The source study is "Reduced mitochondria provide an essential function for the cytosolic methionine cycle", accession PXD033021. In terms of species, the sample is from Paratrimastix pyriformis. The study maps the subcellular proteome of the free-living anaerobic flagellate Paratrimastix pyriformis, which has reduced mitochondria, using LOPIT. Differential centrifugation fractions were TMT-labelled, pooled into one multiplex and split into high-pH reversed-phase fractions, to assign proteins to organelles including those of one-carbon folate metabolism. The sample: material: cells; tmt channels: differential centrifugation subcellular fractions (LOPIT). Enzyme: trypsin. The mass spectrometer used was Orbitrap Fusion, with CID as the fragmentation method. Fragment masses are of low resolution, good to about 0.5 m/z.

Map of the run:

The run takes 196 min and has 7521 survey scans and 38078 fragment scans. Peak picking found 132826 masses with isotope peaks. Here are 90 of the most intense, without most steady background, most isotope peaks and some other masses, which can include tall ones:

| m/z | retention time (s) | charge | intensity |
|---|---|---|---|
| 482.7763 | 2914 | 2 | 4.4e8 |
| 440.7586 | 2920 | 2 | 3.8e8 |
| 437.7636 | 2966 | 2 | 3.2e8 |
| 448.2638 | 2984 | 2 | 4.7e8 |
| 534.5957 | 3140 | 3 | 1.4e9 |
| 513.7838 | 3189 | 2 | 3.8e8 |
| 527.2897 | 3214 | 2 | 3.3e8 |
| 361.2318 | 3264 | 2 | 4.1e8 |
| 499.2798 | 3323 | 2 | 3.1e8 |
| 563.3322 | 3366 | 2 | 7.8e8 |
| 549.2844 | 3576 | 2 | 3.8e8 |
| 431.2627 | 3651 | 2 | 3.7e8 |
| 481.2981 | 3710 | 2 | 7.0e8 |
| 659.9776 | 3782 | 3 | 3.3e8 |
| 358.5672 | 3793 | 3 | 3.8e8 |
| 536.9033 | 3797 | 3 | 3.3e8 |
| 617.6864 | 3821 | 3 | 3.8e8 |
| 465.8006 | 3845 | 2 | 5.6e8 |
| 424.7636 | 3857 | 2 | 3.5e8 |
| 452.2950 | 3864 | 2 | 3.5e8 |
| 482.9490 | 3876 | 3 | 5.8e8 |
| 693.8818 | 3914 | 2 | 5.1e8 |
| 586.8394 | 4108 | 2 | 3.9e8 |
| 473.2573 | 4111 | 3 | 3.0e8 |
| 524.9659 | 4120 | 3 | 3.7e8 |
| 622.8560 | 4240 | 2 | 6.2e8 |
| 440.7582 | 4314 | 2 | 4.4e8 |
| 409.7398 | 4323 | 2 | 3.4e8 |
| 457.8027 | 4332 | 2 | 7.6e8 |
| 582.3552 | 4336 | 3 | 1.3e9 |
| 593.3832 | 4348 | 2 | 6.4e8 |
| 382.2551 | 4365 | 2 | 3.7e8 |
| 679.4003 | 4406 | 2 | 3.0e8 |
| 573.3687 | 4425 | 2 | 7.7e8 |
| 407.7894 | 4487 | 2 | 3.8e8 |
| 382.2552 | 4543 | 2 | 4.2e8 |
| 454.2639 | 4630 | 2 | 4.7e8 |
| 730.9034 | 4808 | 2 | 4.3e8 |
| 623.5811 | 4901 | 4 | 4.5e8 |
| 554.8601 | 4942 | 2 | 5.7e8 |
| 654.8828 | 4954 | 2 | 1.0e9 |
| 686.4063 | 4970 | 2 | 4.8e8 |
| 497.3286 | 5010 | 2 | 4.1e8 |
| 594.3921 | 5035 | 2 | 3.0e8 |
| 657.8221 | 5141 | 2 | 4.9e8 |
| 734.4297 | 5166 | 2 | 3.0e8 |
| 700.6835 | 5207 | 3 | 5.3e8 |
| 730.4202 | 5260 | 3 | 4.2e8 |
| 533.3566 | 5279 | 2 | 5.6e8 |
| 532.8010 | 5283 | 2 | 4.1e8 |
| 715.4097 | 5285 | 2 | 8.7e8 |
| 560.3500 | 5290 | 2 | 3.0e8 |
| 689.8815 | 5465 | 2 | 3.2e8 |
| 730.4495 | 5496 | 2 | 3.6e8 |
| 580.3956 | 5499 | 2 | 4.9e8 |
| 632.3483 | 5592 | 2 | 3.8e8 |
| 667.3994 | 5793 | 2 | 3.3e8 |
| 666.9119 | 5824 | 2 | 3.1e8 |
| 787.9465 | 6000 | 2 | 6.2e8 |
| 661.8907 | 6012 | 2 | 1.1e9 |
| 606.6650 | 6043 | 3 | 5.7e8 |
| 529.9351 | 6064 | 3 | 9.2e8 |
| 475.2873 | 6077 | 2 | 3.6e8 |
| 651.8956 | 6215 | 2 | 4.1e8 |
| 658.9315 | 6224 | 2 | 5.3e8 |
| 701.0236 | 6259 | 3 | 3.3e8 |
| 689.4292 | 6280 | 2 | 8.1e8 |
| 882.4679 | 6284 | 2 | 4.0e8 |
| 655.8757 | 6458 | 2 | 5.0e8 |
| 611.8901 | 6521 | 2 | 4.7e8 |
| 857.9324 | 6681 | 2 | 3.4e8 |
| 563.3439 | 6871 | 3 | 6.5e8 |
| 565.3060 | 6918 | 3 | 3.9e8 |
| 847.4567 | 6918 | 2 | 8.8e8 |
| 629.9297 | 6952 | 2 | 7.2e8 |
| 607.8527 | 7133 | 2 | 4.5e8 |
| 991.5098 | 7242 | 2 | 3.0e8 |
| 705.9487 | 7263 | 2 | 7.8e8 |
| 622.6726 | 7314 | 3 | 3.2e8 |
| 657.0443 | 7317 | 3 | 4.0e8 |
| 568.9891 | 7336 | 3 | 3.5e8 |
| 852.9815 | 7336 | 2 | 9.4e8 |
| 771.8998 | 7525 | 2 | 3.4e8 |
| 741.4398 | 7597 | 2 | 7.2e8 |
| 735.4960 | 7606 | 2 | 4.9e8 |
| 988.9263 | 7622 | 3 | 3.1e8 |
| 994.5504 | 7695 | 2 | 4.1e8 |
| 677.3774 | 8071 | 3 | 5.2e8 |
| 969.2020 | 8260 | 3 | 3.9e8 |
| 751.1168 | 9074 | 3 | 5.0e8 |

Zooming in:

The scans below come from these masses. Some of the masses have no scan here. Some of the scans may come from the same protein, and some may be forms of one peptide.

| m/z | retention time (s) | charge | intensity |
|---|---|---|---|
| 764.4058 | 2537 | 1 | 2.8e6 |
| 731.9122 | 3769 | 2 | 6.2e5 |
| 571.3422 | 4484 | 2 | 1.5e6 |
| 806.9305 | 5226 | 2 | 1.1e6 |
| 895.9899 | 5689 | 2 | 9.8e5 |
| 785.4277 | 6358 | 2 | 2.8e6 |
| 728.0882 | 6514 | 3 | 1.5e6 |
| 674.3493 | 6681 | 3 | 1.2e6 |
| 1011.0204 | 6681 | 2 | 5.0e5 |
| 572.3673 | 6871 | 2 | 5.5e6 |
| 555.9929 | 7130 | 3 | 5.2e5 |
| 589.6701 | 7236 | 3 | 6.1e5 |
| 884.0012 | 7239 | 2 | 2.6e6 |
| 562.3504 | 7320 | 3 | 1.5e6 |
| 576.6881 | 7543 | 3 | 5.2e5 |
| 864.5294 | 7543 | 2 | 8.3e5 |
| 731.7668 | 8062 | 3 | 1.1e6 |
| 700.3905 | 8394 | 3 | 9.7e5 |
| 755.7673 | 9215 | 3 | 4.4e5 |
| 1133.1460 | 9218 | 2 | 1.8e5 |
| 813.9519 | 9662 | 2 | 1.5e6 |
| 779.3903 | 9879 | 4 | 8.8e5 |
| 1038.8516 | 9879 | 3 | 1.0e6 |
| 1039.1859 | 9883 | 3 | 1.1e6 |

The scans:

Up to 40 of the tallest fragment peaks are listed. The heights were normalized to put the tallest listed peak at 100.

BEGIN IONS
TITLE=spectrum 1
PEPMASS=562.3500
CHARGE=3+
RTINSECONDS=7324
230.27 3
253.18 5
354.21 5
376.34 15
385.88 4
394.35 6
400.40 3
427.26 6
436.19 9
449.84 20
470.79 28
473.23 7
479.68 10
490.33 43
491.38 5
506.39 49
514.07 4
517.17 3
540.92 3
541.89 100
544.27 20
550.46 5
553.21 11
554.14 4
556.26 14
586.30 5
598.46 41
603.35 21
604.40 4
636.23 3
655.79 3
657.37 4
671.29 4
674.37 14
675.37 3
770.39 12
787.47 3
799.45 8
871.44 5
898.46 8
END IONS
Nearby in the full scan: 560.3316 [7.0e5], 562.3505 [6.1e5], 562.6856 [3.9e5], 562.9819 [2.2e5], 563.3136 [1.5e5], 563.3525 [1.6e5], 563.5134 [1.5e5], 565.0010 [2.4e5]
Identified fragments: {"b10^2": 541.89, "b9^2": 506.39, "y2": 490.33, "b11^2": 598.46, "y3": 603.35, "b8^2": 449.84, "y1": 376.34, "y4": 674.37, "p-18^3": 556.26, "y5-17": 770.39, "b8": 898.46, "b7": 799.45, "y2-17": 473.23, "y5^2": 394.35, "b2-18": 354.21, "y2 M+1": 491.38, "y3 M+1": 604.40, "y5": 787.47, "y4 M+1": 675.37, "b7^2": 400.40}
Proposed sequence: [TMT6plex]-AAAALGDVIALNK[TMT6plex]
Match confidence: 99%
Source protein: D-alanine--D-alanine ligase (PAPYR_1583, A0ABQ8URX6)

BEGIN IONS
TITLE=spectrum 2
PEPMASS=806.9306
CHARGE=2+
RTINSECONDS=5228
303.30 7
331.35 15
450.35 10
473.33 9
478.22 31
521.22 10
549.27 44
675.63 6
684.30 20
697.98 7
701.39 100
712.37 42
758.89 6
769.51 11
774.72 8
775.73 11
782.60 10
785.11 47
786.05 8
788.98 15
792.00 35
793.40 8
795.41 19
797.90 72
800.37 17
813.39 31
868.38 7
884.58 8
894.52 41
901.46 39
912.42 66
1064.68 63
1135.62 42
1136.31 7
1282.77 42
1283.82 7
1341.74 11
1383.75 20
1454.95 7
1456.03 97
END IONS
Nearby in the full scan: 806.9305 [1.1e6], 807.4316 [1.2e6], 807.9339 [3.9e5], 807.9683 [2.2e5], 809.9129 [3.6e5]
Identified fragments: {"y7": 701.39, "p-18^2": 797.90, "b6": 912.42, "y10": 1064.68, "b3": 549.27, "y12": 1282.77, "b4": 712.37, "y11": 1135.62, "b6-18": 894.52, "y9": 901.46, "b5": 813.39, "b2": 478.22, "a4 or y7-17": 684.30, "b5-18": 795.41, "y8": 800.37, "b1": 331.35, "b11": 1341.74, "a3": 521.22, "a2": 450.35, "a6 or y9-17": 884.58, "a1": 303.30, "y12 M+1": 1283.82}
Proposed sequence: [TMT6plex]-TFAYTVPTGSSPR
Match confidence: 99%
Source protein: Uncharacterized protein (PAPYR_4075, A0ABQ8UR23)

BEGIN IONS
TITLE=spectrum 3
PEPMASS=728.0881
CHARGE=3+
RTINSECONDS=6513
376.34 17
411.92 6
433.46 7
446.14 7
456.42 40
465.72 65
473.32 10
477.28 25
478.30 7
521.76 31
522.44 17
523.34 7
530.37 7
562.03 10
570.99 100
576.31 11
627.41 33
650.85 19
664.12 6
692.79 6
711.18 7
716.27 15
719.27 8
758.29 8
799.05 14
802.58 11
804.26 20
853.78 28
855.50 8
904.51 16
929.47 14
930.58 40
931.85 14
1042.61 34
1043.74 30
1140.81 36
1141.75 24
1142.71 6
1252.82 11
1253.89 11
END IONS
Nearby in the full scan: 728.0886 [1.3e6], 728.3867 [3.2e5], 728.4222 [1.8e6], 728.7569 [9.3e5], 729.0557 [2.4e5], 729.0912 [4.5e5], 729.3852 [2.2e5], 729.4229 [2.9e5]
Identified fragments: {"y9^2": 570.99, "y7^2 or b8^2": 465.72, "y7": 930.58, "y9": 1140.81, "b9": 1042.61, "b4 or y10^2": 627.41, "b9^2": 521.76, "b16^2": 853.78, "y2": 477.28, "y9 M+1": 1141.75, "b15^2": 804.26, "y1": 376.34, "b8": 929.47, "y10": 1253.89, "y3": 576.31, "b11": 1252.82, "b3": 530.37, "b13^2": 711.18, "y2 M+1": 478.30}
Proposed sequence: [TMT6plex]-AQTPGSSALPLPADAVTK[TMT6plex]
Match confidence: 99%
Source protein: Histidine kinase (PAPYR_3615, A0ABQ8UM18)

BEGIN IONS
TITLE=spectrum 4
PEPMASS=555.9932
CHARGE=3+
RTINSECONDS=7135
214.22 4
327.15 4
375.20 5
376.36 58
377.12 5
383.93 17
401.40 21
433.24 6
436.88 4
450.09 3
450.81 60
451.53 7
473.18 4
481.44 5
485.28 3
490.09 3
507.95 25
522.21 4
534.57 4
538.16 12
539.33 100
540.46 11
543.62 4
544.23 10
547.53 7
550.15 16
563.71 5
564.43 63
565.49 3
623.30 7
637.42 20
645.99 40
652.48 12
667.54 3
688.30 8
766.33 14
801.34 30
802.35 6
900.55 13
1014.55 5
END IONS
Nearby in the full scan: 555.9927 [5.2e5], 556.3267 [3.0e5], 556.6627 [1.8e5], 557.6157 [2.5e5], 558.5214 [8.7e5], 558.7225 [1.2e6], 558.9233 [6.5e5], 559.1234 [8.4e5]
Identified fragments: {"y2": 539.33, "b8^2": 564.43, "b6^2": 450.81, "y1": 376.36, "b9^2": 645.99, "b5": 801.34, "b7^2": 507.95, "b5^2": 401.40, "y4^2": 383.93, "p-18^3": 550.15, "y4": 766.33, "b6": 900.55, "y3": 652.48, "y2 M+1": 540.46, "b4": 688.30, "b5 M+1": 802.35, "y5^2": 433.24, "b7": 1014.55, "y6^2": 490.09}
Proposed sequence: [TMT6plex]-MTPELVNLYK[TMT6plex]
Match confidence: 99%
Source protein: NADH:flavin oxidoreductase (PAPYR_2387, A0ABQ8UQ89)

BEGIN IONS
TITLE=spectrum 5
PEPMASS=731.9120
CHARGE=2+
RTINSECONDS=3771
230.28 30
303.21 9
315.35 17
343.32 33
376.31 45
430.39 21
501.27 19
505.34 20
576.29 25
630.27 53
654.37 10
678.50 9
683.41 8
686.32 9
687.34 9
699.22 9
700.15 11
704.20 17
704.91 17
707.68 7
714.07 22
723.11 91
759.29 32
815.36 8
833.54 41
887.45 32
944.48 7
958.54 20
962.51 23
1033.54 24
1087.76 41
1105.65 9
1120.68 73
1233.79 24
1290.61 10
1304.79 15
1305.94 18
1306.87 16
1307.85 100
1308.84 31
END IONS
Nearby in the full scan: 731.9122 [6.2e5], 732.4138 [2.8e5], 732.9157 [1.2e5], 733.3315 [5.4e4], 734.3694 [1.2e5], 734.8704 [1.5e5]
Identified fragments: {"p-18^2": 723.11, "y8": 1120.68, "b4": 630.27, "y1": 376.31, "y5": 833.54, "b8": 1087.76, "b1": 343.32, "b5": 759.29, "b6": 887.45, "y3": 576.29, "y7": 1033.54, "y6": 962.51, "b2": 430.39, "b7": 958.54, "y2": 505.34, "b3": 501.27, "y4": 704.20, "a1": 315.35, "y4-17": 687.34, "y6-18": 944.48}
Proposed sequence: [TMT6plex]-LSAEEQAEK[TMT6plex]
Match confidence: 99%
Source protein: Uncharacterized protein (PAPYR_698, A0ABQ8UU90)

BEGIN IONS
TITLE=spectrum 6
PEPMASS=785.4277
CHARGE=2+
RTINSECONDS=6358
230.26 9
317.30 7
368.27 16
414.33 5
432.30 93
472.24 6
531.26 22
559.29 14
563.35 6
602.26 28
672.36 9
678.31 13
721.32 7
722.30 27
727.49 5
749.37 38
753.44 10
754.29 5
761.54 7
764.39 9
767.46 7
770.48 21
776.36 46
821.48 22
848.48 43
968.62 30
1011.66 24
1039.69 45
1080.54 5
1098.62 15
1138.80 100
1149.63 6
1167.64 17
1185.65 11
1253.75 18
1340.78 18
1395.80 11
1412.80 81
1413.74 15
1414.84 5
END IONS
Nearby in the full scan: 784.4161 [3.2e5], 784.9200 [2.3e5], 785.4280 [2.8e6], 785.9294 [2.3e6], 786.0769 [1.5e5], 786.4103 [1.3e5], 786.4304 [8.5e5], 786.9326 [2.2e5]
Identified fragments: {"y10": 1138.80, "b2": 432.30, "p-18^2": 776.36, "y9": 1039.69, "b6": 848.48, "b5": 749.37, "y8": 968.62, "b4": 602.26, "y6": 722.30, "b7": 1011.66, "b3": 531.26, "y7": 821.48, "y11": 1253.75, "b9-18": 1167.64, "y3-17": 368.27, "b8": 1098.62, "y5": 559.29, "b9": 1185.65, "b11": 1395.80, "b1": 317.30, "a5": 721.32, "y4": 472.24, "b8-18": 1080.54, "b2-18": 414.33}
Proposed sequence: [TMT6plex]-SDVAFVYSSPIR
Match confidence: 99%
Source protein: Uncharacterized protein (PAPYR_4075, A0ABQ8UR23)

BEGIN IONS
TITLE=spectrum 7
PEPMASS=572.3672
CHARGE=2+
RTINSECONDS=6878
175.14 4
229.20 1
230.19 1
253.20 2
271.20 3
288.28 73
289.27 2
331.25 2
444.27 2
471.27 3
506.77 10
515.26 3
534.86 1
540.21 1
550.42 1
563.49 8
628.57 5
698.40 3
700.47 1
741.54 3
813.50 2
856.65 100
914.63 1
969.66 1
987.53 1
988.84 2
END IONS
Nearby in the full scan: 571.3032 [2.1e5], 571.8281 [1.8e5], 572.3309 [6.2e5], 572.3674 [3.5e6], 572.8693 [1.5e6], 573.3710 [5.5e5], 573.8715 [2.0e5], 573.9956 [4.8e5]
Identified fragments: {"b6": 856.65, "y2": 288.28, "p-18^2": 563.49, "b4": 628.57, "y1": 175.14, "y2-17": 271.20, "b5": 741.54, "b3": 515.26, "b1": 331.25, "b7": 969.66}
Proposed sequence: [TMT6plex]-TLAIIDLR
Match confidence: 95%
Source protein: Uncharacterized protein (PAPYR_698, A0ABQ8UU90)

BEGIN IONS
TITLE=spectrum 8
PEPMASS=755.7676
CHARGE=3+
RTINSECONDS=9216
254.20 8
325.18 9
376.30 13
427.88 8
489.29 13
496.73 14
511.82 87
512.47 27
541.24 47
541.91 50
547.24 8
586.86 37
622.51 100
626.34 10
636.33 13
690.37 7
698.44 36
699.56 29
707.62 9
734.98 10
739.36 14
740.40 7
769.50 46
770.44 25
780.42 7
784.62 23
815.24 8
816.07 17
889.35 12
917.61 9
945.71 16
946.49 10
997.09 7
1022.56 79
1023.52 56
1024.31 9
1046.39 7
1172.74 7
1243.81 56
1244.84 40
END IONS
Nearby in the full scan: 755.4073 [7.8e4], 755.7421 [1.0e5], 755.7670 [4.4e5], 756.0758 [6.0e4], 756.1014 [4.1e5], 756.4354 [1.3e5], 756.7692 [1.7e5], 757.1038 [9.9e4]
Identified fragments: {"b10^2": 622.51, "y10^2": 511.82, "y10": 1022.56, "y10 M+1": 1023.52, "b10": 1243.81, "y7": 769.50, "b10 M+1": 1244.84, "b9^2": 586.86, "y6": 698.44, "y7 M+1": 770.44, "b14^2": 784.62, "b5": 739.36, "b16^2": 889.35, "b4": 626.34, "y11^2": 547.24, "b6^2": 427.88, "b9": 1172.74, "b19^2": 1046.39, "b12-18^2": 690.37, "b5 M+1": 740.40}
Proposed sequence: [TMT6plex]-GLLLLDSC[Carbamidomethyl]AAPGVAPLDVVR
Match confidence: 90%
Source protein: Uncharacterized protein (PAPYR_698, A0ABQ8UU90)

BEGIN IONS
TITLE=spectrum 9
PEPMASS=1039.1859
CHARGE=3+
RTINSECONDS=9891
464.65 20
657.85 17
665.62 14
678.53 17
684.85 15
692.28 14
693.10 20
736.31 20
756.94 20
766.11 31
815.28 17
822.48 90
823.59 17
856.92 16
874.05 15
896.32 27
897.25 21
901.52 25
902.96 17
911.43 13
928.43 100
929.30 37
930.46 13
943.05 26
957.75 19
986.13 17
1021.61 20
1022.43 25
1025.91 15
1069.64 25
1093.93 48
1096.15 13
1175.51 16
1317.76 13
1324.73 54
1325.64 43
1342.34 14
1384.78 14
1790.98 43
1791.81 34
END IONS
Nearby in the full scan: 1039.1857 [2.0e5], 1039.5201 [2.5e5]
Identified fragments: {"y6": 928.43, "b12^2": 822.48, "y10": 1324.73, "b17^2": 1093.93, "b13": 1790.98, "y10 M+1": 1325.64, "y6 M+1": 929.30, "b13 M+1": 1791.81, "b13^2": 896.32, "b7": 1069.64, "y14^2": 901.52, "b10^2": 693.10, "y6^2": 464.65, "y11^2": 736.31, "b11^2": 756.94, "y13-18^2": 856.92, "b10": 1384.78, "y6-17": 911.43}
Proposed sequence: [TMT6plex]-YTFESLVDEAQMFPDALPENPDK[TMT6plex] picked at isotope +1
Match confidence: 90%
Source protein: RING-type domain-containing protein (PAPYR_7007, A0ABQ8UL80)

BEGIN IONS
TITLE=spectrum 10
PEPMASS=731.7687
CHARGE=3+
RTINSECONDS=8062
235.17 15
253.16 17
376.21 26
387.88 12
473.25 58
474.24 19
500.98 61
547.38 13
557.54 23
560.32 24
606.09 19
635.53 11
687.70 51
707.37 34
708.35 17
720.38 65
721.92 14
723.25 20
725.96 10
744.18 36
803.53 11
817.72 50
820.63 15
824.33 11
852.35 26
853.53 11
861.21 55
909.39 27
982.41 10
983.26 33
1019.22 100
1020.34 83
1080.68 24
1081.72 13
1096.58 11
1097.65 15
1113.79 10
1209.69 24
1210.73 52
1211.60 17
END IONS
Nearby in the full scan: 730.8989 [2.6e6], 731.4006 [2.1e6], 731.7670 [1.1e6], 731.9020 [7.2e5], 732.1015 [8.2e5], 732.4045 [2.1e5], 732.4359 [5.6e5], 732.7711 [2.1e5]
Identified fragments: {"b7^2": 500.98, "y2": 473.25, "b13^2": 861.21, "b9": 1210.73, "b10^2": 687.70, "b12^2": 817.72, "b11^2": 744.18, "y4": 707.37, "b14^2 or y14^2": 909.39, "y1": 376.21, "y7": 1080.68, "y3": 560.32, "b8^2": 557.54, "y2 M+1": 474.24, "b9^2": 606.09, "b9 M+1": 1211.60, "y4 M+1": 708.35, "b3": 547.38, "y7 M+1": 1081.72, "b5^2": 387.88, "y12^2": 824.33, "b8-17": 1096.58, "y5-17": 803.53, "p-18^3": 725.96}
Proposed sequence: [TMT6plex]-FGLARPEIPYLFSPK[TMT6plex]
Match confidence: 99%
Source protein: Histidine kinase (PAPYR_3615, A0ABQ8UM18)

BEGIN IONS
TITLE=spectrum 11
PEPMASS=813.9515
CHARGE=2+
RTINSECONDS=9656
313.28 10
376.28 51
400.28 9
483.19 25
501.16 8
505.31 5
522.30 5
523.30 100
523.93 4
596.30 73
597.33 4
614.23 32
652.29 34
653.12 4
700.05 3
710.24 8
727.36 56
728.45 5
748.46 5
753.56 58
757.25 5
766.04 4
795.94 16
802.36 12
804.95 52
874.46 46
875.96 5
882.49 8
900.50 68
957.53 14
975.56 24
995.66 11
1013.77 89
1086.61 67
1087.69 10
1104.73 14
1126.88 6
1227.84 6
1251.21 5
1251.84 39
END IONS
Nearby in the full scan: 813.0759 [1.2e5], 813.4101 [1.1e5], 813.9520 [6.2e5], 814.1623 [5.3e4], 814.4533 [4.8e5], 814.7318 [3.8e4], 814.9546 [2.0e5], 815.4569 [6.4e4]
Identified fragments: {"y2": 523.30, "y6": 1013.77, "b6-18": 596.30, "y5": 900.50, "b10-18": 1086.61, "y4": 753.56, "b7": 727.36, "p-18^2": 804.95, "y1": 376.28, "b8": 874.46, "b11": 1251.84, "y3": 652.29, "b6": 614.23, "b5-18": 483.19, "b9": 975.56, "b9-18": 957.53, "b10": 1104.73, "y6-18": 995.66, "b10-18 M+1": 1087.69, "b4": 400.28, "b5": 501.16, "b7-17": 710.24, "y5-18": 882.49, "y8": 1227.84, "y7": 1126.88, "y2-18": 505.31, "y11-18^2": 748.46, "b7 M+1": 728.45, "y3 M+1": 653.12}
Proposed sequence: [Acetyl]-ATNATILFTEFK[TMT6plex]
Match confidence: 99%
Source protein: NADH:flavin oxidoreductase (PAPYR_2387, A0ABQ8UQ89)

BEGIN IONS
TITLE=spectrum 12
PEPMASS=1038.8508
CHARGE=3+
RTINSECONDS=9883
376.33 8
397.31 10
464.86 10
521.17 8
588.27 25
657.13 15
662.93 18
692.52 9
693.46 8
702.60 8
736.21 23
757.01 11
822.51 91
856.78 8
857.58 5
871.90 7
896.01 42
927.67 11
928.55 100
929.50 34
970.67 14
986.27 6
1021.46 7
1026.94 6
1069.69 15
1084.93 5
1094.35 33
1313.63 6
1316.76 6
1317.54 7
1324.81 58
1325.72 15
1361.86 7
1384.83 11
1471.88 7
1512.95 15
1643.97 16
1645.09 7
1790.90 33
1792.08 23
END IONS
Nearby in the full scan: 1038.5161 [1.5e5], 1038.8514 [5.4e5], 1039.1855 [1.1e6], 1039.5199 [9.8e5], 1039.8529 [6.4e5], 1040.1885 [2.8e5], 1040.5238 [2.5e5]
Identified fragments: {"y6": 928.55, "b12^2": 822.51, "y10": 1324.81, "b13^2": 896.01, "y6 M+1": 929.50, "b17^2": 1094.35, "b13": 1790.90, "y3": 588.27, "y11^2": 736.21, "b13 M+1": 1792.08, "y10^2": 662.93, "b12": 1643.97, "b7": 1069.69, "b11": 1512.95, "y10 M+1": 1325.72, "b6": 970.67, "b11^2": 757.01, "b10": 1384.83, "y6^2": 464.86, "y1": 376.33, "y4": 702.60, "b12 M+1": 1645.09, "y11": 1471.88, "b9": 1313.63}
Proposed sequence: [TMT6plex]-YTFESLVDEAQMFPDALPENPDK[TMT6plex]
Match confidence: 99%
Source protein: RING-type domain-containing protein (PAPYR_7007, A0ABQ8UL80)

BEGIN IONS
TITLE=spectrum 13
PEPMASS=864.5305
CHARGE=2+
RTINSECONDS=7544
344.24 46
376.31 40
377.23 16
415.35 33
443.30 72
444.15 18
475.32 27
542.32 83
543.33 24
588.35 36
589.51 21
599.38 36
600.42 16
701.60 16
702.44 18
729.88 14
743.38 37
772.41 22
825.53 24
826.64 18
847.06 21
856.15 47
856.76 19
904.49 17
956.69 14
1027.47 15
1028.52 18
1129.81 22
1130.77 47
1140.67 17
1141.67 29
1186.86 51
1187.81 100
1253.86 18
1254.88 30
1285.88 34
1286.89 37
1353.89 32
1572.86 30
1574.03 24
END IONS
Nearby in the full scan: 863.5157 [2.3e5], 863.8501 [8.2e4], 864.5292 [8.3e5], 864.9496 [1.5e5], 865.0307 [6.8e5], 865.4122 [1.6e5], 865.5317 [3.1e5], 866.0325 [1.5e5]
Identified fragments: {"b3": 542.32, "b2": 443.30, "y9": 1186.86, "b1": 344.24, "y1": 376.31, "y3": 588.35, "b4": 599.38, "y10": 1285.88, "a2": 415.35, "y2": 475.32, "b6": 825.53, "b3 M+1": 543.33, "y8": 1129.81, "y5": 772.41, "b10": 1253.86, "b2 M+1": 444.15, "b9": 1140.67, "y4": 701.60, "b4 M+1": 600.42, "b8": 1027.47, "b7": 956.69}
Proposed sequence: [TMT6plex]-NVVGPEMAILVK[TMT6plex]
Match confidence: 99%
Source protein: NADH:flavin oxidoreductase (PAPYR_2387, A0ABQ8UQ89)

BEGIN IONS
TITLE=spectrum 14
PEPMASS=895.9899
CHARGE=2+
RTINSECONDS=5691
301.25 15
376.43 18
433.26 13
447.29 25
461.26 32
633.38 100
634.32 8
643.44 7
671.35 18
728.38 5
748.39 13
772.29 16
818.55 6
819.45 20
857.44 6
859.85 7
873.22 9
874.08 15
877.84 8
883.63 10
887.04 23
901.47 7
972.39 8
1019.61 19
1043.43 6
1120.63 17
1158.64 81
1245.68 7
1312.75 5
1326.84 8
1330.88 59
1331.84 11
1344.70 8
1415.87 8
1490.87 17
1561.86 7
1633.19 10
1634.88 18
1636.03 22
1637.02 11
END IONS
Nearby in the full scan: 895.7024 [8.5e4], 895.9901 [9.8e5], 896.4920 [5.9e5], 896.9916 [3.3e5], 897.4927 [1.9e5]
Identified fragments: {"y4": 633.38, "b9": 1158.64, "y11": 1330.88, "b2": 461.26, "y2": 447.29, "p-18^2": 887.04, "y6": 819.45, "y8": 1019.61, "y1": 376.43, "b4": 671.35, "y12": 1490.87, "y9": 1120.63, "b5": 772.29, "b1": 301.25, "y5": 748.39, "a2": 433.26, "y11 M+1": 1331.84, "b6-18": 883.63, "b11": 1344.70, "b11-18": 1326.84, "b12": 1415.87, "b7": 972.39, "y4 M+1": 634.32, "a4": 643.44, "b6": 901.47, "b10": 1245.68, "b8": 1043.43, "y11-18": 1312.75}
Proposed sequence: [TMT6plex]-AC[Carbamidomethyl]PLTEAADSVAK[TMT6plex]
Match confidence: 99%
Source protein: Uncharacterized protein (PAPYR_10519, A0ABQ8U5S0)

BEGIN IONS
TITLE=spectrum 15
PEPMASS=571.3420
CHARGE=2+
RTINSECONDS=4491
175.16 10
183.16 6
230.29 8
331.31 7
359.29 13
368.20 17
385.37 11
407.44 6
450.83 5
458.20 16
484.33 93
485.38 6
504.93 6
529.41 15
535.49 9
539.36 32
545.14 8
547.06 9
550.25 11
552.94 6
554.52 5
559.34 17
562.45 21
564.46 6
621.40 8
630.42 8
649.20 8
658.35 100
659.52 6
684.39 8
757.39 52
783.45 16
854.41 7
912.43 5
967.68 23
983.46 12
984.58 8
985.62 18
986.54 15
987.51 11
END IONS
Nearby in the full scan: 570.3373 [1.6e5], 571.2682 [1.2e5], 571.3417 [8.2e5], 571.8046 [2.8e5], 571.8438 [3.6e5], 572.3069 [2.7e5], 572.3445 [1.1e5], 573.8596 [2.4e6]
Identified fragments: {"b4": 658.35, "y4": 484.33, "b5": 757.39, "b7": 967.68, "p-18^2": 562.45, "y3-17": 368.20, "y7": 783.45, "b2": 458.20, "b3": 529.41, "b1": 359.29, "y3": 385.37, "y1": 175.16, "y6": 684.39, "a4": 630.42, "a1": 331.31, "b6": 854.41, "b4 M+1": 659.52, "y4 M+1": 485.38}
Proposed sequence: [TMT6plex]-EVAEVPIR
Match confidence: 99%
Source protein: D-alanine--D-alanine ligase (PAPYR_1583, A0ABQ8URX6)

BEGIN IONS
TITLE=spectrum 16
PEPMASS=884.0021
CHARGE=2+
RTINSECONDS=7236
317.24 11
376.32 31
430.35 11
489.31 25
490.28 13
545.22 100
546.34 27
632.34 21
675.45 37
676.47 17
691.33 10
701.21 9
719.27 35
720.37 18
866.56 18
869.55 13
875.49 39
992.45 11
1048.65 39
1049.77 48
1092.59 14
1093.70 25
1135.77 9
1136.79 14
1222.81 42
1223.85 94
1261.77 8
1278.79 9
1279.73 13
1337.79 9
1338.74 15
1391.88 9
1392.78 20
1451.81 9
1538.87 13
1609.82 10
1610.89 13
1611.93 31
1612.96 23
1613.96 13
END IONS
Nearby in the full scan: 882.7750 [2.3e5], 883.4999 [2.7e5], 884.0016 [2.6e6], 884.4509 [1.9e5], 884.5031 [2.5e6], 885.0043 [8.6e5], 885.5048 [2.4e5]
Identified fragments: {"b3": 545.22, "y9": 1222.81, "y7": 1048.65, "y4": 675.45, "b5": 719.27, "y1": 376.32, "b3 M+1": 546.34, "y2": 489.31, "b4": 632.34, "b5 M+1": 720.37, "y4 M+1": 676.47, "b8": 1092.59, "b1": 317.24, "b2": 430.35, "a5": 691.33, "b5-18": 701.21, "y8": 1135.77, "y10": 1337.79}
Proposed sequence: [TMT6plex]-SIDSSPFESVLK[TMT6plex]
Match confidence: 99%
Source protein: Uncharacterized protein (PAPYR_10519, A0ABQ8U5S0)

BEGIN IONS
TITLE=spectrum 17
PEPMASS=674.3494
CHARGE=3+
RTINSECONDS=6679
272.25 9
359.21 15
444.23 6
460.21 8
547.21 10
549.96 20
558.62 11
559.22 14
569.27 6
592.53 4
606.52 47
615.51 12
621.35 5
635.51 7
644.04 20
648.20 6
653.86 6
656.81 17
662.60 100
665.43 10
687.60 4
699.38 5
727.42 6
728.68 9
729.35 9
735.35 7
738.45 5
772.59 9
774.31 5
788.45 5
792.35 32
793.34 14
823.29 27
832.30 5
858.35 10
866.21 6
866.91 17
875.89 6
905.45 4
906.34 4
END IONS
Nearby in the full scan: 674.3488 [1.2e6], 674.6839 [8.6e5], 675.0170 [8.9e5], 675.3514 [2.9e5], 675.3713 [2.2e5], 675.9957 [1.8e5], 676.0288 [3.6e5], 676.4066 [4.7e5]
Identified fragments: {"b9-18^2": 606.52, "y8": 792.35, "b10^2": 644.04, "b8-18^2": 549.96, "b15-18^2 or b15-17^2": 866.91, "y3": 359.21, "y8 M+1": 793.34, "b8^2": 559.22, "b9^2": 615.51, "y5": 547.21, "b5": 858.35, "y2": 272.25, "b13-18^2": 772.59, "b12-18^2 or b12-17^2": 729.35, "y4": 460.21, "y7": 735.35, "b2": 444.23, "y6": 648.20, "b4": 727.42, "y8-18": 774.31, "a4": 699.38, "y9": 905.45}
Proposed sequence: [TMT6plex]-LTPWMGNSLGSTSTSPR
Match confidence: 99%
Source protein: Uncharacterized protein (PAPYR_4075, A0ABQ8UR23)

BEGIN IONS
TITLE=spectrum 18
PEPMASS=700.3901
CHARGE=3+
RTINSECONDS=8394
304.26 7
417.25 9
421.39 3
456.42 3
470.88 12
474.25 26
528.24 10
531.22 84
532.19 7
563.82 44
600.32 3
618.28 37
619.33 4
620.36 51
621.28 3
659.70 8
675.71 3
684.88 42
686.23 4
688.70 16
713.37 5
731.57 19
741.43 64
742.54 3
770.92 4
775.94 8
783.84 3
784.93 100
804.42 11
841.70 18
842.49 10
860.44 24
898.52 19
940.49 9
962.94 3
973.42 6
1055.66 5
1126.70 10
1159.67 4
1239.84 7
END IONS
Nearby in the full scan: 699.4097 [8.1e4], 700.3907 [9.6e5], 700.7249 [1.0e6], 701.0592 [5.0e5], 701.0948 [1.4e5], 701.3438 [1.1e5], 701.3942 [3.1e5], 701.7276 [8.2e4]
Identified fragments: {"b13^2": 784.93, "y5": 531.22, "b12^2": 741.43, "b10^2": 620.36, "b9^2": 563.82, "b11^2": 684.88, "y6": 618.28, "y4": 474.25, "y8": 860.44, "y7": 731.57, "b16^2": 898.52, "b6": 841.70, "b7^2": 470.88, "b14-18^2": 804.42, "b8^2": 528.24, "b9": 1126.70, "y3": 417.25, "b7": 940.49, "b13-18^2": 775.94, "y2": 304.26, "y5 M+1": 532.19, "b10": 1239.84, "y9": 973.42, "b8": 1055.66, "y6 M+1": 619.33, "y11": 1159.67, "b2": 456.42, "y6-18": 600.32, "b17^2": 962.94}
Proposed sequence: [TMT6plex]-LLQEAGVDAIELSGGIER
Match confidence: 99%
Source protein: NADH:flavin oxidoreductase (PAPYR_2387, A0ABQ8UQ89)

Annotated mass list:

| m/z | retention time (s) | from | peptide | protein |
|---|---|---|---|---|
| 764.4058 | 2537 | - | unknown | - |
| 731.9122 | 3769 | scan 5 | [TMT6plex]-LSAEEQAEK[TMT6plex] | Uncharacterized protein (A0ABQ8UU90) |
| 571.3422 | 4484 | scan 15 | [TMT6plex]-EVAEVPIR | D-alanine--D-alanine ligase (A0ABQ8URX6) |
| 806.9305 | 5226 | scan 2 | [TMT6plex]-TFAYTVPTGSSPR | Uncharacterized protein (A0ABQ8UR23) |
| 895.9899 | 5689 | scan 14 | [TMT6plex]-AC[Carbamidomethyl]PLTEAADSVAK[TMT6plex] | Uncharacterized protein (A0ABQ8U5S0) |
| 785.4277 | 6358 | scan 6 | [TMT6plex]-SDVAFVYSSPIR | Uncharacterized protein (A0ABQ8UR23) |
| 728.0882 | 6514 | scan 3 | [TMT6plex]-AQTPGSSALPLPADAVTK[TMT6plex] | Histidine kinase (A0ABQ8UM18) |
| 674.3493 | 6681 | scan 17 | [TMT6plex]-LTPWMGNSLGSTSTSPR | Uncharacterized protein (A0ABQ8UR23) |
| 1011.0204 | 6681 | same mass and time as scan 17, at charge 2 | [TMT6plex]-LTPWMGNSLGSTSTSPR | Uncharacterized protein (A0ABQ8UR23) |
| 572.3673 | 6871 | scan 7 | [TMT6plex]-TLAIIDLR | Uncharacterized protein (A0ABQ8UU90) |
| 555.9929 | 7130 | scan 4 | [TMT6plex]-MTPELVNLYK[TMT6plex] | NADH:flavin oxidoreductase (A0ABQ8UQ89) |
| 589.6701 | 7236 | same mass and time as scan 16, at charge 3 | [TMT6plex]-SIDSSPFESVLK[TMT6plex] | Uncharacterized protein (A0ABQ8U5S0) |
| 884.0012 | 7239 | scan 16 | [TMT6plex]-SIDSSPFESVLK[TMT6plex] | Uncharacterized protein (A0ABQ8U5S0) |
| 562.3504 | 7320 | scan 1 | [TMT6plex]-AAAALGDVIALNK[TMT6plex] | D-alanine--D-alanine ligase (A0ABQ8URX6) |
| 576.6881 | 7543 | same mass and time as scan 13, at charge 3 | [TMT6plex]-NVVGPEMAILVK[TMT6plex] | NADH:flavin oxidoreductase (A0ABQ8UQ89) |
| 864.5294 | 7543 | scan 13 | [TMT6plex]-NVVGPEMAILVK[TMT6plex] | NADH:flavin oxidoreductase (A0ABQ8UQ89) |
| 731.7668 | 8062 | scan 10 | [TMT6plex]-FGLARPEIPYLFSPK[TMT6plex] | Histidine kinase (A0ABQ8UM18) |
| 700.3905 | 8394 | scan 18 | [TMT6plex]-LLQEAGVDAIELSGGIER | NADH:flavin oxidoreductase (A0ABQ8UQ89) |
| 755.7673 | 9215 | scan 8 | [TMT6plex]-GLLLLDSC[Carbamidomethyl]AAPGVAPLDVVR | Uncharacterized protein (A0ABQ8UU90) |
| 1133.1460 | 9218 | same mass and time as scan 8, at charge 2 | [TMT6plex]-GLLLLDSC[Carbamidomethyl]AAPGVAPLDVVR | Uncharacterized protein (A0ABQ8UU90) |
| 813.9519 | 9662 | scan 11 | [Acetyl]-ATNATILFTEFK[TMT6plex] | NADH:flavin oxidoreductase (A0ABQ8UQ89) |
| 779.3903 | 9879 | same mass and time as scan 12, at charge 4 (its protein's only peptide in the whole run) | [TMT6plex]-YTFESLVDEAQMFPDALPENPDK[TMT6plex] | RING-type domain-containing protein (A0ABQ8UL80) (rests on one peptide) |
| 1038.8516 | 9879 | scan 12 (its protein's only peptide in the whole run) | [TMT6plex]-YTFESLVDEAQMFPDALPENPDK[TMT6plex] | RING-type domain-containing protein (A0ABQ8UL80) (rests on one peptide) |
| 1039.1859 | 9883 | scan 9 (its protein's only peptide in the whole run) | [TMT6plex]-YTFESLVDEAQMFPDALPENPDK[TMT6plex] picked at isotope +1 | RING-type domain-containing protein (A0ABQ8UL80) (rests on one peptide) |

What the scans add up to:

- Scans 1 and 15: 2 peptides of D-alanine--D-alanine ligase (PAPYR_1583, A0ABQ8URX6). These scans cover residues 54-61 and 413-425 of its 439 residues.
- Scans 2, 6 and 17: 3 peptides of Uncharacterized protein (PAPYR_4075, A0ABQ8UR23). These scans cover residues 119-131, 162-178 and 210-221 of its 777 residues.
- Scans 3 and 10: 2 peptides of Histidine kinase (PAPYR_3615, A0ABQ8UM18). These scans cover residues 725-739 and 1090-1107 of its 1220 residues.
- Scans 4, 11, 13 and 18: 4 peptides of NADH:flavin oxidoreductase (PAPYR_2387, A0ABQ8UQ89). These scans cover residues 2-13, 40-49, 201-212 and 241-258 of its 368 residues.
- Scans 5, 7 and 8: 3 peptides of Uncharacterized protein (PAPYR_698, A0ABQ8UU90). These scans cover residues 8-16, 301-320 and 533-540 of its 694 residues.
- Scans 14 and 16: 2 peptides of Uncharacterized protein (PAPYR_10519, A0ABQ8U5S0). These scans cover residues 392-404 and 621-632 of its 740 residues.